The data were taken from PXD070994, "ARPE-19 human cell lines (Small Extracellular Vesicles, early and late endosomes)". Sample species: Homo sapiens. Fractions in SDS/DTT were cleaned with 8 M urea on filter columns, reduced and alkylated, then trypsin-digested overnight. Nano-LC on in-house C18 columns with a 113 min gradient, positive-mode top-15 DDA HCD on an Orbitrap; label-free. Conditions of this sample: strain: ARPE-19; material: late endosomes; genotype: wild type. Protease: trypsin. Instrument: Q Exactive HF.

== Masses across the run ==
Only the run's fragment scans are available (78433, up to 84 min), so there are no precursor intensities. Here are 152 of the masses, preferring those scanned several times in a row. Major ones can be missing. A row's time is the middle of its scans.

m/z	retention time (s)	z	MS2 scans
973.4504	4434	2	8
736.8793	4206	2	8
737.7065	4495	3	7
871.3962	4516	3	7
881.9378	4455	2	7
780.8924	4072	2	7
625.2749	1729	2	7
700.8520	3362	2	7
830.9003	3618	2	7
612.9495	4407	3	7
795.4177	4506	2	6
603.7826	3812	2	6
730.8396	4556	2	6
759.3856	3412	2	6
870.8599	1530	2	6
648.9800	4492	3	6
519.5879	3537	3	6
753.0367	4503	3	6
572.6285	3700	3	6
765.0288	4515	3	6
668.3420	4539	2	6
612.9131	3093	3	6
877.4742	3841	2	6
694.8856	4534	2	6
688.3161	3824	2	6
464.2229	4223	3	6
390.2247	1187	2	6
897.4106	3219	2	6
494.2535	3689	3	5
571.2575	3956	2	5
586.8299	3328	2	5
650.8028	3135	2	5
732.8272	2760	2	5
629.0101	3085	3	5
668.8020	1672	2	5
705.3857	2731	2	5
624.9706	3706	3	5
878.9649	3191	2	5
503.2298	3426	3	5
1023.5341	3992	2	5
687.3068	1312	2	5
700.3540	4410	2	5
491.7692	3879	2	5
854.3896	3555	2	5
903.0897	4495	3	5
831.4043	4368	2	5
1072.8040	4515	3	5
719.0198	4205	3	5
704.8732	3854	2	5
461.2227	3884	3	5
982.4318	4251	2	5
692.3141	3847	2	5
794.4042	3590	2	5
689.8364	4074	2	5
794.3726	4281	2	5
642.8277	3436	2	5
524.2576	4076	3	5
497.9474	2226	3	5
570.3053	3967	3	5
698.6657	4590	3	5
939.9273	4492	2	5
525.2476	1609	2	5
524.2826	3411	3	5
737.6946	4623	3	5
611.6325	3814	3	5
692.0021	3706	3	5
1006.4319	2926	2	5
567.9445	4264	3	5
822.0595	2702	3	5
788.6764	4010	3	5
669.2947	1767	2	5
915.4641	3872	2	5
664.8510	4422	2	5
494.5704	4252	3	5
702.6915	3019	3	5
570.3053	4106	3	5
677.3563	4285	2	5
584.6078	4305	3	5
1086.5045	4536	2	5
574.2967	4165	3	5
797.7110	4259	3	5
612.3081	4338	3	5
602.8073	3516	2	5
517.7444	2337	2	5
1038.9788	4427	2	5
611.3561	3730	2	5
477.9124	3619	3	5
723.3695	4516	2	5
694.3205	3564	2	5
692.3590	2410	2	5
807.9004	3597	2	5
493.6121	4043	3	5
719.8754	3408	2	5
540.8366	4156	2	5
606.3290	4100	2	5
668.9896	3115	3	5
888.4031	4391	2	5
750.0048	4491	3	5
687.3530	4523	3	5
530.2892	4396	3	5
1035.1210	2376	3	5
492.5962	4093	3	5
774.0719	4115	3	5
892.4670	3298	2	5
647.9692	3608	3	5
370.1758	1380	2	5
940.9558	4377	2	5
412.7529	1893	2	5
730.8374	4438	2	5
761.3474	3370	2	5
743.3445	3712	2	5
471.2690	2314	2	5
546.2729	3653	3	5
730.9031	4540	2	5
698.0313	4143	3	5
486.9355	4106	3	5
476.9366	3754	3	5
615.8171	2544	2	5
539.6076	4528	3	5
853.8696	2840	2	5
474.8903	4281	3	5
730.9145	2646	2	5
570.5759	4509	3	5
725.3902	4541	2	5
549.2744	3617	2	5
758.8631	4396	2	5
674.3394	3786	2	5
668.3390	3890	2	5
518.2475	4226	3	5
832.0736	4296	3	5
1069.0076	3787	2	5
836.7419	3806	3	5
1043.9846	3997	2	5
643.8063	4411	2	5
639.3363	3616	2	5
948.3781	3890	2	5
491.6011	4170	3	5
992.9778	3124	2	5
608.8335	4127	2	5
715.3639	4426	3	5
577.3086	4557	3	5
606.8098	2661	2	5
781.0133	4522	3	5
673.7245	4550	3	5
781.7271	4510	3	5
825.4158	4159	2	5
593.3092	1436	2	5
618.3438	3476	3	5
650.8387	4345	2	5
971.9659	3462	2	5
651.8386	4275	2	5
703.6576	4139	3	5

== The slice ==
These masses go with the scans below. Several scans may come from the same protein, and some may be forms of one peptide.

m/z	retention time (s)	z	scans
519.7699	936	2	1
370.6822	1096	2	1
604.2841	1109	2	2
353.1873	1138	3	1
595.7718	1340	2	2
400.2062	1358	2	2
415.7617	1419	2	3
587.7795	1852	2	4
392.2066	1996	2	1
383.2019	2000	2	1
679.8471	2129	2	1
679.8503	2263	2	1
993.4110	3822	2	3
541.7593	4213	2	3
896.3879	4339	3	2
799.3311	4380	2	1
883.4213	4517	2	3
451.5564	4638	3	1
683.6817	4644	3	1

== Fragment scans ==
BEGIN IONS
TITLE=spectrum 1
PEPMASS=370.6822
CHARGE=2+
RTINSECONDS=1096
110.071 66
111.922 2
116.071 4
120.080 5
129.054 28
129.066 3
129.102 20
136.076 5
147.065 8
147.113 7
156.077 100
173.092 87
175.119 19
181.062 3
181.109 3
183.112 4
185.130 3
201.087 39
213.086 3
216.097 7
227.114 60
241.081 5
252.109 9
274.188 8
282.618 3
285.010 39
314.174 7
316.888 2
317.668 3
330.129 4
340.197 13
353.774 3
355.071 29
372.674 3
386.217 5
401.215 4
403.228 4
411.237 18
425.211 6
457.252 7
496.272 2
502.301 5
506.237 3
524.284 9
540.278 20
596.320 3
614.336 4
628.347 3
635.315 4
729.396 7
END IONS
Fragment matches:
* 156.077 = y1
* 227.114 = y2
* 340.197 = y3
* 411.237 = y4
* 540.278 = y5
* 201.087 = b2
* 330.129 = b3
* 173.092 = a2
* 185.130 = internal AL
* 314.174 = internal EAL
* 110.071 = imm(H)
Likeliest peptide: AEEALAH
Assignment confidence: 0.95
From: NPC intracellular cholesterol transporter 1 (NPC1, O15118) (or a close relative)

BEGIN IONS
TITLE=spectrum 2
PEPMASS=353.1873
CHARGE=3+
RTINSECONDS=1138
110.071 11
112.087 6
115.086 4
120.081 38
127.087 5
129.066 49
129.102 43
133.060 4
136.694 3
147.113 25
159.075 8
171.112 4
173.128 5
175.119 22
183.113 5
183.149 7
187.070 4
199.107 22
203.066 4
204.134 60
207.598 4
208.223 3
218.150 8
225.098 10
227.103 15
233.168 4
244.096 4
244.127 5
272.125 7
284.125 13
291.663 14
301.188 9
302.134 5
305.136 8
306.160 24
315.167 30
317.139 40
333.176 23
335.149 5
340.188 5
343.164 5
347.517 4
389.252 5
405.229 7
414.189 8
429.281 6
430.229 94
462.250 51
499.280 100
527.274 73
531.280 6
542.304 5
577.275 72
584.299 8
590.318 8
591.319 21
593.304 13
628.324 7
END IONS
Fragment matches:
* 147.113 = y1
* 204.134 = y2
* 333.176 = y3
* 430.229 = y4
* 531.280 = y5
* 317.139 = b2
* 159.075 = b2^2+
* 414.189 = b3
* 207.598 = b3^2+
* 527.274 = b4
* 628.324 = b5
* 129.102 = y1-18
* 315.167 = y3-18
* 499.280 = a4
* 284.125 = internal PEG
* 112.087 = imm(R-17)
Likeliest peptide: C(+57.02)RPLTPEGK
Assignment confidence: 0.99
From: NPC intracellular cholesterol transporter 1 (NPC1, O15118)

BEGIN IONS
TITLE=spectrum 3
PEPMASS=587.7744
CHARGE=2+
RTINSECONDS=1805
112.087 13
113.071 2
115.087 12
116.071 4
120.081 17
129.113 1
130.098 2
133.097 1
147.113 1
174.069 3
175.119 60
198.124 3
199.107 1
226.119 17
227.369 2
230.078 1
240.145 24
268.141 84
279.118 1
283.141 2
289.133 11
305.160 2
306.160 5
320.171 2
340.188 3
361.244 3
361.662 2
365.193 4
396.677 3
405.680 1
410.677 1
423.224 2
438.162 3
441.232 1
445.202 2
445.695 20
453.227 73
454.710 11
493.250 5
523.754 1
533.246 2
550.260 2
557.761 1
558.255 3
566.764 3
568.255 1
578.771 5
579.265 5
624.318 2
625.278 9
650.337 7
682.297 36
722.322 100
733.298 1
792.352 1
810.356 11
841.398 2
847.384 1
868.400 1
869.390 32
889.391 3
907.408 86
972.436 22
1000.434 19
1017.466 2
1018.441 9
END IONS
Fragment matches:
* 175.119 = y1
* 306.160 = y2
* 453.227 = y3
* 568.255 = y4
* 625.278 = y5
* 682.297 = y6
* 810.356 = y7
* 405.680 = y7^2+
* 907.408 = y8
* 268.141 = b2
* 365.193 = b3
* 493.250 = b4
* 722.322 = b7
* 361.662 = b7^2+
* 869.390 = b8
* 1000.434 = b9
* 289.133 = y2-17
* 792.352 = y7-18
* 396.677 = y7-18^2+
* 889.391 = y8-18
* 445.202 = y8-18^2+
* 445.695 = y8-17^2+
* 533.246 = b5-17
* 240.145 = a2
* 841.398 = a8
* 972.436 = a9
* 578.771 = p-18^2+
* 579.265 = p-17^2+
* 198.124 = internal PQ-28
* 226.119 = internal PQ
* 230.078 = internal GGD
* 279.118 = internal FM
* 283.141 = internal PQG
* 112.087 = imm(R-17)
* 120.081 = imm(F)
* 129.113 = imm(R)
Likeliest peptide: (-17.03)-QRPQGGDFMR
Assignment confidence: 0.99
From: NPC intracellular cholesterol transporter 1 (NPC1, O15118)

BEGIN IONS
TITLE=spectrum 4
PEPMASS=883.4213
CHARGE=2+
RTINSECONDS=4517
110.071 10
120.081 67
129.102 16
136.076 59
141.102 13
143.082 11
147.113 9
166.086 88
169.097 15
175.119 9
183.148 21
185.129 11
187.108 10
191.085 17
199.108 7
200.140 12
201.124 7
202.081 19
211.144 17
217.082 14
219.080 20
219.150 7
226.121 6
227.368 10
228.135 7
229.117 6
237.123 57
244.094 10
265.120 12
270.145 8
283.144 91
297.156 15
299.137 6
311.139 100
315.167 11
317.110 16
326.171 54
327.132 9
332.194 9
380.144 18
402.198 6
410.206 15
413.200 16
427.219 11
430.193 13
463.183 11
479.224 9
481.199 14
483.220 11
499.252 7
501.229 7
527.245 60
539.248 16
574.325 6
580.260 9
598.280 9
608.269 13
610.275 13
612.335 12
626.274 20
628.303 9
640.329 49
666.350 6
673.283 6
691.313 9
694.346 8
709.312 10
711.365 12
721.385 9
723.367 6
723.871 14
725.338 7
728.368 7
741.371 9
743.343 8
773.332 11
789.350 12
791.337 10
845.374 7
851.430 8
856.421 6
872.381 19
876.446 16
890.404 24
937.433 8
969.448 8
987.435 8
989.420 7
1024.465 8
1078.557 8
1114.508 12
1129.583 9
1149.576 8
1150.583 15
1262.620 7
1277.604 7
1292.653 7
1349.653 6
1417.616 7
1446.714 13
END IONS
Fragment matches:
* 166.086 = y1
* 237.123 = y2
* 876.446 = y8
* 311.139 = b2
* 410.206 = b3
* 626.274 = b5
* 789.350 = b6
* 987.435 = b8
* 332.194 = y3-18
* 479.224 = b4-18
* 608.269 = b5-18
* 872.381 = b7-18
* 283.144 = a2
* 297.156 = internal SNI-18
* 315.167 = internal SNI
* 317.110 = internal DSN
* 326.171 = internal PID
* 380.144 = internal SEY
* 413.200 = internal PIDS
* 427.219 = internal TPID
* 430.193 = internal IDSN
* 527.245 = internal PIDSN
* 640.329 = internal PIDSNI
* 120.081 = imm(F)
* 136.076 = imm(Y)
Likeliest peptide: YFVSEYTPIDSNIAF
Assignment confidence: 0.99
From: NPC intracellular cholesterol transporter 1 (NPC1, O15118)

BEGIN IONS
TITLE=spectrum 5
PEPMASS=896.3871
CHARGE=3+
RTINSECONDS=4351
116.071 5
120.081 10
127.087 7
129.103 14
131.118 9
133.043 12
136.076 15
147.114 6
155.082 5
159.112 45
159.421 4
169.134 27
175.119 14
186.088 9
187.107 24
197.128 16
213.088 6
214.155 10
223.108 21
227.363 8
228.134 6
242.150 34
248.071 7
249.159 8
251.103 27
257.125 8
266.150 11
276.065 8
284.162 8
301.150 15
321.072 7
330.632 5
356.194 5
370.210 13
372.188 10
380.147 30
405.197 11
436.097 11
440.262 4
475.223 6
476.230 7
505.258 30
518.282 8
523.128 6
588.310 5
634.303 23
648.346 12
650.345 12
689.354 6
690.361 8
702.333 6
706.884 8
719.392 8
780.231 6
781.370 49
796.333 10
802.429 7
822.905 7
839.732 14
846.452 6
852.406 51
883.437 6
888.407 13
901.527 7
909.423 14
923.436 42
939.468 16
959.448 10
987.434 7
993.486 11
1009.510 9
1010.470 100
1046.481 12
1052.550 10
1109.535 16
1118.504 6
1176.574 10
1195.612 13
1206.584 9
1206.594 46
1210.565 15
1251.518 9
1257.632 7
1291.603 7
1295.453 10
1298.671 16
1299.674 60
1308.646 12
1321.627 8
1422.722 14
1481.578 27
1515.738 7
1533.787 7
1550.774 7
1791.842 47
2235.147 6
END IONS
Fragment matches:
* 175.119 = y1
* 505.258 = y4
* 634.303 = y5
* 781.370 = y6
* 852.406 = y7
* 923.436 = y8
* 1010.470 = y9
* 1109.535 = y10
* 1206.594 = y11
* 1321.627 = y12
* 187.107 = b2
* 301.150 = b3
* 372.188 = b4
* 702.333 = b7
* 888.407 = b9
* 959.448 = b10
* 1046.481 = b11
* 1481.578 = b14
* 159.112 = a2
* 266.150 = internal PVS-18
* 284.162 = internal PVS
* 436.097 = internal C(+57.02)C(+57.02)D
* 523.128 = internal SC(+57.02)C(+57.02)D
* 120.081 = imm(F)
* 133.043 = imm(C(cam))
Likeliest peptide: SVNASDKGEASC(+57.02)C(+57.02)DPVSAAFEGC(+57.02)LR
Assignment confidence: 0.99
From: NPC intracellular cholesterol transporter 1 (NPC1, O15118)

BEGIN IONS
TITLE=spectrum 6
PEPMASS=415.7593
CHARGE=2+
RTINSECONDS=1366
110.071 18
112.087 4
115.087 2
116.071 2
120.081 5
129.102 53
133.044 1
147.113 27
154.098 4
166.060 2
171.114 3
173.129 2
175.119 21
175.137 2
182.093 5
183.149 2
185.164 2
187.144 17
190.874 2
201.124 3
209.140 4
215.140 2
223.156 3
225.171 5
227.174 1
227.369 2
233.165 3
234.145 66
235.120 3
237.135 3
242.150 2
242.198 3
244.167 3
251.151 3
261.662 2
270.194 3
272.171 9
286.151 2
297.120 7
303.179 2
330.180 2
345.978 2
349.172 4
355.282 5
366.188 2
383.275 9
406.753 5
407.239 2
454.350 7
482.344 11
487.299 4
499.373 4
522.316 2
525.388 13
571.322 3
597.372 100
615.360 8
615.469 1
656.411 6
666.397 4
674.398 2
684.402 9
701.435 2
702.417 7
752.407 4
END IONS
Fragment matches:
* 147.113 = y1
* 234.145 = y2
* 349.172 = y3
* 270.194 = b2
* 383.275 = b3
* 482.344 = b4
* 597.372 = b5
* 684.402 = b6
* 129.102 = y1-18
* 233.165 = b4-17^2+
* 666.397 = b6-18
* 242.198 = a2
* 355.282 = a3
* 454.350 = a4
* 656.411 = a6
* 406.753 = p-18^2+
* 227.174 = internal LL
* 112.087 = imm(R-17)
Likeliest peptide: RLLVDSK
Assignment confidence: 0.90
From: NPC intracellular cholesterol transporter 1 (NPC1, O15118) (or a close relative)

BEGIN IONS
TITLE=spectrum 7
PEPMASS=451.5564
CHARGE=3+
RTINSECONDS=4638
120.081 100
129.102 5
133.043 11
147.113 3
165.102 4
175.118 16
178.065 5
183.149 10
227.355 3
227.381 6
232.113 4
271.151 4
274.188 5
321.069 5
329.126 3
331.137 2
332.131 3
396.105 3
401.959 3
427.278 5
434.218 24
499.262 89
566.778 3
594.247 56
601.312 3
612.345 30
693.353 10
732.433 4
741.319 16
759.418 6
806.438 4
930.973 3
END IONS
Fragment matches:
* 175.118 = y1
* 274.188 = y2
* 434.218 = y3
* 594.247 = y4
* 741.319 = y5
* 271.151 = b2
* 499.262 = b4
* 612.345 = b5
* 759.418 = b6
* 321.069 = internal C(+57.02)C(+57.02)
* 120.081 = imm(F)
* 133.043 = imm(C(cam))
Likeliest peptide: NRLDIFC(+57.02)C(+57.02)VR
Assignment confidence: 0.99
From: NPC intracellular cholesterol transporter 1 (NPC1, O15118)

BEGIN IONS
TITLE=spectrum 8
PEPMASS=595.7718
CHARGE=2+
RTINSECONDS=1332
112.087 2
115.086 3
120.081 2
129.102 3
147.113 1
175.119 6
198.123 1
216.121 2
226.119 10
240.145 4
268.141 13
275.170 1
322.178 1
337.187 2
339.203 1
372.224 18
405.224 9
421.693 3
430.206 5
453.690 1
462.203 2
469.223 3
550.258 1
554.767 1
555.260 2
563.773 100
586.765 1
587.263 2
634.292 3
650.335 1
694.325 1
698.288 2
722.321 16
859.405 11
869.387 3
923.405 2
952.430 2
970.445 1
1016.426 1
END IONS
Compared with scan 3, the neutral mass is about 15.99 Da heavier. Recurring here: scan 3's b2, b7, b8 and y1. Shifted by that mass: that scan's b9 to 1016.426, y3 to 469.223, y6 to 698.288, y8 to 923.405.
Fragment matches:
* 175.119 = y1
* 469.223 = y3
* 698.288 = y6
* 923.405 = y8
* 462.203 = y8^2+
* 268.141 = b2
* 722.321 = b7
* 869.387 = b8
* 1016.426 = b9
* 405.224 = y3-64
* 634.292 = y6-64
* 859.405 = y8-64
* 430.206 = y8-64^2+
* 453.690 = y8-17^2+
* 952.430 = b9-64
* 240.145 = a2
* 694.325 = a7
* 563.773 = p-64^2+
* 586.765 = p-18^2+
* 587.263 = p-17^2+
* 112.087 = imm(R-17)
* 120.081 = imm(F)
Likeliest peptide: (-17.03)-QRPQGGDFM(+15.99)R
Assignment confidence: 0.99
From: NPC intracellular cholesterol transporter 1 (NPC1, O15118)

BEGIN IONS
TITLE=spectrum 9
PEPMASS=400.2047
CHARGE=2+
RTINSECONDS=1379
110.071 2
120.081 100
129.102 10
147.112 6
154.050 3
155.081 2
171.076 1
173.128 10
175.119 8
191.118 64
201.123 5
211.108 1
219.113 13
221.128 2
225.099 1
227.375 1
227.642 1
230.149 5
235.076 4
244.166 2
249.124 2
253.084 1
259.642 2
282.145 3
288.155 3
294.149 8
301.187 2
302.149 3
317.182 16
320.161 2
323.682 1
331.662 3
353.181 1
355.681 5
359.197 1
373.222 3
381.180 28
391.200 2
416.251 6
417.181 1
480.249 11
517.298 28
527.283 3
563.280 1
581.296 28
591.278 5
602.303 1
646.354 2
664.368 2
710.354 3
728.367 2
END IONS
Fragment matches:
* 147.112 = y1
* 294.149 = y2
* 381.180 = y3
* 480.249 = y4
* 581.296 = y5
* 728.367 = y6
* 219.113 = b2
* 320.161 = b3
* 129.102 = y1-18
* 230.149 = y2-64
* 317.182 = y3-64
* 416.251 = y4-64
* 517.298 = y5-64
* 563.280 = y5-18
* 282.145 = y5-18^2+
* 664.368 = y6-64
* 710.354 = y6-18
* 355.681 = y6-18^2+
* 302.149 = b3-18
* 191.118 = a2
* 391.200 = p-18^2+
* 173.128 = internal TV-28
* 201.123 = internal TV
* 221.128 = internal FT-28
* 235.076 = internal SM(+15.99)
* 249.124 = internal FT
* 288.155 = internal TVS
* 120.081 = imm(F)
Likeliest peptide: AFTVSM(+15.99)K
Assignment confidence: 0.99
From: NPC intracellular cholesterol transporter 1 (NPC1, O15118)

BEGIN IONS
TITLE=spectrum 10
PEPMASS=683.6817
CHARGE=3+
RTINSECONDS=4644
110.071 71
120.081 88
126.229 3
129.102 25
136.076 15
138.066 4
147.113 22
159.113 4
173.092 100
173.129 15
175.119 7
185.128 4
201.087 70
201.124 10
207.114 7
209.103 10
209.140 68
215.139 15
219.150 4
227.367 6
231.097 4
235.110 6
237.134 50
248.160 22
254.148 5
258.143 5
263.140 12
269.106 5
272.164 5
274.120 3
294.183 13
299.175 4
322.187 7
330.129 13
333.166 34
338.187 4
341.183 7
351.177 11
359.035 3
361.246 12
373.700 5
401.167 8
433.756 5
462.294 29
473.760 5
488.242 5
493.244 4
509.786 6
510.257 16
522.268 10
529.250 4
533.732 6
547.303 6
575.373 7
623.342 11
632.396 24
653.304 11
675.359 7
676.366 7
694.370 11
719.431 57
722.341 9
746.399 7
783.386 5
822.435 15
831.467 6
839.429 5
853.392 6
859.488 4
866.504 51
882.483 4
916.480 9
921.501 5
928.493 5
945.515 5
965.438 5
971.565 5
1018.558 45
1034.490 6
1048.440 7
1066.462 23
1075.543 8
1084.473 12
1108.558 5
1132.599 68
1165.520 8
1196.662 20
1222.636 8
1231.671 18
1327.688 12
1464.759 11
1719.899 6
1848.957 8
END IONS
Against scan 1, this peptide measures about 1308.67 Da heavier. Recurring here: scan 1's b2 and b3. Moved by the same mass: scan 1's y1 to 1464.759 (y14 here), y4 to 1719.899 (y17 here), y5 to 1848.957 (y18 here).
Fragment matches:
* 147.113 = y1
* 248.160 = y2
* 361.246 = y3
* 462.294 = y4
* 575.373 = y5
* 632.396 = y6
* 719.431 = y7
* 866.504 = y8
* 433.756 = y8^2+
* 1196.662 = y12
* 1327.688 = y13
* 1464.759 = y14
* 1719.899 = y17
* 1848.957 = y18
* 201.087 = b2
* 330.129 = b3
* 401.167 = b4
* 722.341 = b7
* 853.392 = b8
* 1084.473 = b11
* 129.102 = y1-18
* 916.480 = y18-17^2+
* 1066.462 = b11-18
* 533.732 = b11-18^2+
* 1165.520 = b12-18
* 173.092 = a2
* 185.128 = internal AL
* 207.114 = internal FS-28
* 209.103 = internal AH
* 215.139 = internal IT
* 235.110 = internal FS
* 258.143 = internal SGI
* 269.106 = internal HM
* 322.187 = internal LAH
* 110.071 = imm(H)
* 120.081 = imm(F)
Likeliest peptide: AEEALAHMGSSVFSGITLTK
Assignment confidence: 0.99
From: NPC intracellular cholesterol transporter 1 (NPC1, O15118)

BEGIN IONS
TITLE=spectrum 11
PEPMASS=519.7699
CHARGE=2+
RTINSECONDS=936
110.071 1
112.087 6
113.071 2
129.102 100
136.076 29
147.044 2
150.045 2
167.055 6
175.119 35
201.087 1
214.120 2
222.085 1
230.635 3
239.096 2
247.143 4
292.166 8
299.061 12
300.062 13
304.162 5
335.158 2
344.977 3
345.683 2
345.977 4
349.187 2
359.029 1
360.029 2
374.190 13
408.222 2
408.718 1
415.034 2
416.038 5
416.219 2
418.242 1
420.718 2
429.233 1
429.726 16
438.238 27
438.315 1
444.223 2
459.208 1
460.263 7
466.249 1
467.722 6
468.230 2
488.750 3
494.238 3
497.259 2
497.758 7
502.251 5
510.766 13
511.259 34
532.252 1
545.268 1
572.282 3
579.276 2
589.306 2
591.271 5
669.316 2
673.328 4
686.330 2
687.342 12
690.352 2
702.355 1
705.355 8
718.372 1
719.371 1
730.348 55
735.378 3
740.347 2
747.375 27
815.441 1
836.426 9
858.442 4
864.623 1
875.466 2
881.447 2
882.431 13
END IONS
Fragment matches:
* 175.119 = y1
* 304.162 = y2
* 460.263 = y3
* 589.306 = y4
* 690.352 = y5
* 345.683 = y5^2+
* 747.375 = y6
* 374.190 = y6^2+
* 875.466 = y7
* 438.238 = y7^2+
* 292.166 = b2
* 349.187 = b3
* 579.276 = b5
* 735.378 = b6
* 572.282 = y4-17
* 673.328 = y5-17
* 730.348 = y6-17
* 858.442 = y7-17
* 429.233 = y7-18^2+
* 429.726 = y7-17^2+
* 510.766 = p-18^2+
* 511.259 = p-17^2+
* 444.223 = internal GTER
* 112.087 = imm(R-17)
* 136.076 = imm(Y)
Likeliest peptide: YKGTERER
Assignment confidence: 0.99
From: NPC intracellular cholesterol transporter 1 (NPC1, O15118)

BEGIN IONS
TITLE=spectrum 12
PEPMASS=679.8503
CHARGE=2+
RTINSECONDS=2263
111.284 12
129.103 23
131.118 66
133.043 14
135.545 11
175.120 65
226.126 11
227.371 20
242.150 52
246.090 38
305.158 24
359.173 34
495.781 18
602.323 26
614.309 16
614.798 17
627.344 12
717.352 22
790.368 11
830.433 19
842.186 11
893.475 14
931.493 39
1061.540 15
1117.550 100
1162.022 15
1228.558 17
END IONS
Fragment matches:
* 175.120 = y1
* 602.323 = y5
* 717.352 = y6
* 359.173 = y6^2+
* 830.433 = y7
* 931.493 = y8
* 1117.550 = y10
* 242.150 = b2
* 1228.558 = y11-17
* 614.309 = y11-18^2+
* 614.798 = y11-17^2+
Likeliest peptide: LQGETLDQ(+0.98)QLGR
Assignment confidence: 0.50
Could also be: LQGETLDQQ(+0.98)LGR, probability 0.45
Same sequence; the site is what is uncertain.
From: NPC intracellular cholesterol transporter 1 (NPC1, O15118)

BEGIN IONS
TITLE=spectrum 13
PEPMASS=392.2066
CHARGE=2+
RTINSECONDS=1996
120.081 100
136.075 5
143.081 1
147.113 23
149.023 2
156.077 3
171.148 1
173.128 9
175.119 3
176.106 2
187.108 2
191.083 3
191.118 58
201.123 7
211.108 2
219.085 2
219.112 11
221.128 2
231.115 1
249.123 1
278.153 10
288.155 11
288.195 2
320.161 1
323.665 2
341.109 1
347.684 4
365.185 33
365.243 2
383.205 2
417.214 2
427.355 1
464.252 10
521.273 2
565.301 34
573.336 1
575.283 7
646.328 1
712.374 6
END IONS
Relative to scan 9, the neutral mass is about 16.00 Da lighter. Recurring here: scan 9's b2, b3 and y1. Moved by the same mass: that scan's y2 to 278.153, y3 to 365.185, y4 to 464.252, y5 to 565.301, y6 to 712.374.
Fragment matches:
* 147.113 = y1
* 278.153 = y2
* 365.185 = y3
* 464.252 = y4
* 565.301 = y5
* 712.374 = y6
* 219.112 = b2
* 320.161 = b3
* 347.684 = y6-18^2+
* 191.118 = a2
* 383.205 = p-18^2+
* 173.128 = internal TV-28
* 187.108 = internal VS
* 201.123 = internal TV
* 221.128 = internal FT-28
* 249.123 = internal FT
* 288.155 = internal TVS
* 120.081 = imm(F)
Likeliest peptide: AFTVSMK
Assignment confidence: 0.99
From: NPC intracellular cholesterol transporter 1 (NPC1, O15118)

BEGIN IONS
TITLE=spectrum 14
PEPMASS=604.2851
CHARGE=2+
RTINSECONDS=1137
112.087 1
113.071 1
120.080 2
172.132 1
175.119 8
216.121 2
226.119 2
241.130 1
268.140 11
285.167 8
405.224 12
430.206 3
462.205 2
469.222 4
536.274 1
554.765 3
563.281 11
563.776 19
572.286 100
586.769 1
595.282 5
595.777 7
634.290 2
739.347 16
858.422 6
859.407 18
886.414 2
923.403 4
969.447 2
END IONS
Compared with scan 8, this peptide measures about 17.03 Da heavier. The peaks in common include scan 8's y1, y3, y8 and y8^2+. Moved by the same mass: that scan's b2 to 285.167, b7 to 739.347, b8 to 886.414.
Fragment matches:
* 175.119 = y1
* 469.222 = y3
* 923.403 = y8
* 462.205 = y8^2+
* 285.167 = b2
* 739.347 = b7
* 886.414 = b8
* 405.224 = y3-64
* 634.290 = y6-64
* 859.407 = y8-64
* 430.206 = y8-64^2+
* 268.140 = b2-17
* 969.447 = b9-64
* 858.422 = a8
* 572.286 = p-64^2+
* 595.282 = p-18^2+
* 595.777 = p-17^2+
* 112.087 = imm(R-17)
* 120.080 = imm(F)
Likeliest peptide: QRPQGGDFM(+15.99)R
Assignment confidence: 0.90
From: NPC intracellular cholesterol transporter 1 (NPC1, O15118)

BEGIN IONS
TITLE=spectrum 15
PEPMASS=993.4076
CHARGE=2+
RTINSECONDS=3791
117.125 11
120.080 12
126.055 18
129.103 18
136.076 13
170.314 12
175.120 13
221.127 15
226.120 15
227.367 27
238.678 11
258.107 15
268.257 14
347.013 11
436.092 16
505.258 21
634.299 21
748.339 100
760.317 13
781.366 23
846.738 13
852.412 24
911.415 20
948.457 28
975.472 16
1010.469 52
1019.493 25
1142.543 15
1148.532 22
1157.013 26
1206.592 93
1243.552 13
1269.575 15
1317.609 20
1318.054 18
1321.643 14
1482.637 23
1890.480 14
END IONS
Relative to scan 5, the neutral mass is about 701.34 Da lighter. The peaks in common include that scan's y1, y4, y5, y6, y7, y9, y11 and y12. Shifted by that mass: scan 5's b10 to 258.107 (b3 here).
Fragment matches:
* 175.120 = y1
* 505.258 = y4
* 634.299 = y5
* 781.366 = y6
* 852.412 = y7
* 1010.469 = y9
* 1206.592 = y11
* 1321.643 = y12
* 258.107 = b3
* 120.080 = imm(F)
Likeliest peptide: GEASC(+57.02)C(+57.02)DPVSAAFEGC(+57.02)LR
Assignment confidence: 0.99
From: NPC intracellular cholesterol transporter 1 (NPC1, O15118)

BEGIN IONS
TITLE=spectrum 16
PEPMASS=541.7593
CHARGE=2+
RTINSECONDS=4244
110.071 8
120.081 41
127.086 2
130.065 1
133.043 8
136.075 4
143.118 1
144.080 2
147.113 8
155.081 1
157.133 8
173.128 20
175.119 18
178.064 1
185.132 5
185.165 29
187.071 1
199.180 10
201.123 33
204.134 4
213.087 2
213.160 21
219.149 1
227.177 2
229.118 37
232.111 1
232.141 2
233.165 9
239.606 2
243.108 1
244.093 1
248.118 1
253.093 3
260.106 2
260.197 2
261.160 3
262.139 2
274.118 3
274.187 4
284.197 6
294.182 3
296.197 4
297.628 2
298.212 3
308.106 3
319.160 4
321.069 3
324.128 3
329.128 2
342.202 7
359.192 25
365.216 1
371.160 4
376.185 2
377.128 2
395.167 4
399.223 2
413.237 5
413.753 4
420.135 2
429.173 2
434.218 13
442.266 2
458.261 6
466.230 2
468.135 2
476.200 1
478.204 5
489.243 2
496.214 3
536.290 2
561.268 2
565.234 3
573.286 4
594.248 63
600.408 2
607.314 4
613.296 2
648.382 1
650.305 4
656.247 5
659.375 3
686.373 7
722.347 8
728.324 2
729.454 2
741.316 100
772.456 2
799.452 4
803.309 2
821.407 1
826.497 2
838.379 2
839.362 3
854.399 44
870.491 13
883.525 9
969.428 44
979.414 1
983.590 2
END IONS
Against scan 7, this peptide measures about 270.14 Da lighter. The peaks in common include that scan's y1, y2, y3, y4 and y5. Shifted by that mass: that scan's b4 to 229.118 (b2 here), b5 to 342.202 (b3 here).
Fragment matches:
* 175.119 = y1
* 274.187 = y2
* 434.218 = y3
* 594.248 = y4
* 297.628 = y4^2+
* 741.316 = y5
* 371.160 = y5^2+
* 854.399 = y6
* 969.428 = y7
* 229.118 = b2
* 342.202 = b3
* 201.123 = a2
* 232.111 = internal C(+57.02)V-28
* 233.165 = internal IF-28
* 260.106 = internal C(+57.02)V
* 261.160 = internal IF
* 308.106 = internal FC(+57.02)
* 321.069 = internal C(+57.02)C(+57.02)
* 376.185 = internal DIF
* 420.135 = internal C(+57.02)C(+57.02)V
* 468.135 = internal FC(+57.02)C(+57.02)
* 120.081 = imm(F)
* 133.043 = imm(C(cam))
Likeliest peptide: LDIFC(+57.02)C(+57.02)VR
Assignment confidence: 0.99
From: NPC intracellular cholesterol transporter 1 (NPC1, O15118)
Looks chimeric with: VLALLDVPDK/2 at m/z 541.83, with y1 147.113, b2 213.160, y2 262.139, b3 284.197, y3 359.192, y4 458.261, y5 573.286, y6 686.373, y7 799.452, y8 870.491

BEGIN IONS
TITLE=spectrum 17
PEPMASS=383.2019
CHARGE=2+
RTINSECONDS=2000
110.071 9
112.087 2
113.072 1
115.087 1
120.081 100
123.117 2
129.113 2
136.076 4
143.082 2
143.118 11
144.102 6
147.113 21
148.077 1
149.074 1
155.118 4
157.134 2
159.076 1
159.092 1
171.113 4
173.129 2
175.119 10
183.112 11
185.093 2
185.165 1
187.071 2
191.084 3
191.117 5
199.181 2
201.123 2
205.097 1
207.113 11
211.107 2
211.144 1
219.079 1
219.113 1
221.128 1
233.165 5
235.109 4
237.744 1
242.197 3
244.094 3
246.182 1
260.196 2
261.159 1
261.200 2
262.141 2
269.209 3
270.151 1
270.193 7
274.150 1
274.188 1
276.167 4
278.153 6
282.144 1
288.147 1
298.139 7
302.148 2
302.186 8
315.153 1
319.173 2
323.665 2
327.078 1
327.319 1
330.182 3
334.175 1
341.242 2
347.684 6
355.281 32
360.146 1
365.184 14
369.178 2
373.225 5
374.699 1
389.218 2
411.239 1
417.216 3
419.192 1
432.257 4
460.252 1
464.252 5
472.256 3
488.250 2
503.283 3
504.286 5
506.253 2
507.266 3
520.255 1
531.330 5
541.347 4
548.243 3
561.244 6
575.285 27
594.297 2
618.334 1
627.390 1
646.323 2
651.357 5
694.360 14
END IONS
Against scan 13, this peptide measures about 18.01 Da lighter. The peaks in common include scan 13's b2, y1, y2, y3 and y4. Shifted by that mass: scan 13's b3 to 302.148, y6 to 694.360.
Fragment matches:
* 147.113 = y1
* 278.153 = y2
* 365.184 = y3
* 464.252 = y4
* 274.150 = y5^2+
* 694.360 = y6
* 347.684 = y6^2+
* 219.113 = b2
* 302.148 = b3
* 488.250 = b5
* 191.117 = a2
* 460.252 = a5
* 330.182 = internal FT(-18.01)V
* 417.216 = internal FT(-18.01)VS
* 120.081 = imm(F)
Likeliest peptide: AFT(-18.01)VSMK
Assignment confidence: 0.90
From: NPC intracellular cholesterol transporter 1 (NPC1, O15118)

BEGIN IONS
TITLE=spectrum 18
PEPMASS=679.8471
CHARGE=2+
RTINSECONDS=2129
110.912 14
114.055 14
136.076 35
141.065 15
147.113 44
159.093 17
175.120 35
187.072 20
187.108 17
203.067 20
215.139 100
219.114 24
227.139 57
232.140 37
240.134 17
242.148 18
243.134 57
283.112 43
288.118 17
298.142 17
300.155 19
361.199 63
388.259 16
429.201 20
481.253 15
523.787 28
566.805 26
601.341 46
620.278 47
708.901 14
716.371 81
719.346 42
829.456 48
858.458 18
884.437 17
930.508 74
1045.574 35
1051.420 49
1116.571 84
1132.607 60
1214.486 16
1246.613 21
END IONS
Fragment matches:
* 175.120 = y1
* 232.140 = y2
* 601.341 = y5
* 716.371 = y6
* 829.456 = y7
* 930.508 = y8
* 1116.571 = y10
* 243.134 = b2
* 300.155 = b3
* 429.201 = b4
* 215.139 = a2
* 187.072 = internal Q(+0.98)G
* 288.118 = internal GET
Likeliest peptide: LQ(+0.98)GETLDQQLGR
Assignment confidence: 0.98
From: NPC intracellular cholesterol transporter 1 (NPC1, O15118)

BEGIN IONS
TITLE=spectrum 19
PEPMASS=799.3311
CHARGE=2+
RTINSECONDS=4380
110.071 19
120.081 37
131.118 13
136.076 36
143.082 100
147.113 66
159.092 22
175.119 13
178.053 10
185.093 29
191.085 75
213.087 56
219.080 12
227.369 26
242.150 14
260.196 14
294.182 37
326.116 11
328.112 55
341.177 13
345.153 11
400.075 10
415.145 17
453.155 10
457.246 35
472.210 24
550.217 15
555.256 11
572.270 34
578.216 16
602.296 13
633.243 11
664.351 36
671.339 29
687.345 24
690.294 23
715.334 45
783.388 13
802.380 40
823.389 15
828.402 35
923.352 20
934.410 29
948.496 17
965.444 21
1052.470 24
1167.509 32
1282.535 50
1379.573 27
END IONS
Fragment matches:
* 147.113 = y1
* 294.182 = y2
* 457.246 = y3
* 572.270 = y4
* 671.339 = y5
* 802.380 = y6
* 965.444 = y7
* 1052.470 = y8
* 1167.509 = y9
* 1282.535 = y10
* 1379.573 = y11
* 690.294 = y11^2+
* 219.080 = b2
* 191.085 = a2
* 185.093 = internal PD-28
* 213.087 = internal PD
* 328.112 = internal PDD
* 415.145 = internal PDDS
* 120.081 = imm(F)
* 136.076 = imm(Y)
Likeliest peptide: SMPDDSYMVDYFK
Assignment confidence: 0.99
From: NPC intracellular cholesterol transporter 1 (NPC1, O15118)

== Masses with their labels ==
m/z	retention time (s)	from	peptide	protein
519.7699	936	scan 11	YKGTERER	NPC1
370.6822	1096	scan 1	AEEALAH	NPC1 (or a close relative)
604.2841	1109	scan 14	QRPQGGDFM(+15.99)R	NPC1
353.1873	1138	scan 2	C(+57.02)RPLTPEGK	NPC1
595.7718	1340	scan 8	(-17.03)-QRPQGGDFM(+15.99)R	NPC1
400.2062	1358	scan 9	AFTVSM(+15.99)K	NPC1
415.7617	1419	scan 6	RLLVDSK	NPC1 (or a close relative)
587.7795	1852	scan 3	(-17.03)-QRPQGGDFMR	NPC1
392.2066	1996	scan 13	AFTVSMK	NPC1
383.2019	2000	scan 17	AFT(-18.01)VSMK	NPC1
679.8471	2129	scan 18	LQ(+0.98)GETLDQQLGR	NPC1
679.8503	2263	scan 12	LQGETLDQ(+0.98)QLGR (site uncertain)	NPC1
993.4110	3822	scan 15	GEASC(+57.02)C(+57.02)DPVSAAFEGC(+57.02)LR	NPC1
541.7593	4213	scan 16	LDIFC(+57.02)C(+57.02)VR	NPC1
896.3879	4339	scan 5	SVNASDKGEASC(+57.02)C(+57.02)DPVSAAFEGC(+57.02)LR	NPC1
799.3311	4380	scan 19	SMPDDSYMVDYFK	NPC1
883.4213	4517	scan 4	YFVSEYTPIDSNIAF	NPC1
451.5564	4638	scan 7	NRLDIFC(+57.02)C(+57.02)VR	NPC1
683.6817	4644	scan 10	AEEALAHMGSSVFSGITLTK	NPC1

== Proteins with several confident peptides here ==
- Scans 1, 2, 3, 4, 5, 6, 7, 8, 9, 10, 11, 12, 13, 14, 15, 16, 17, 18 and 19: 14 peptides of NPC intracellular cholesterol transporter 1 (NPC1, O15118). These scans cover residues 297-336, 647-653, 715-726, 793-802, 865-877, 979-997, 1174-1180, 1187-1206 and 1267-1274 of its 1278 residues. 2 of the peptides could also come from a close relative.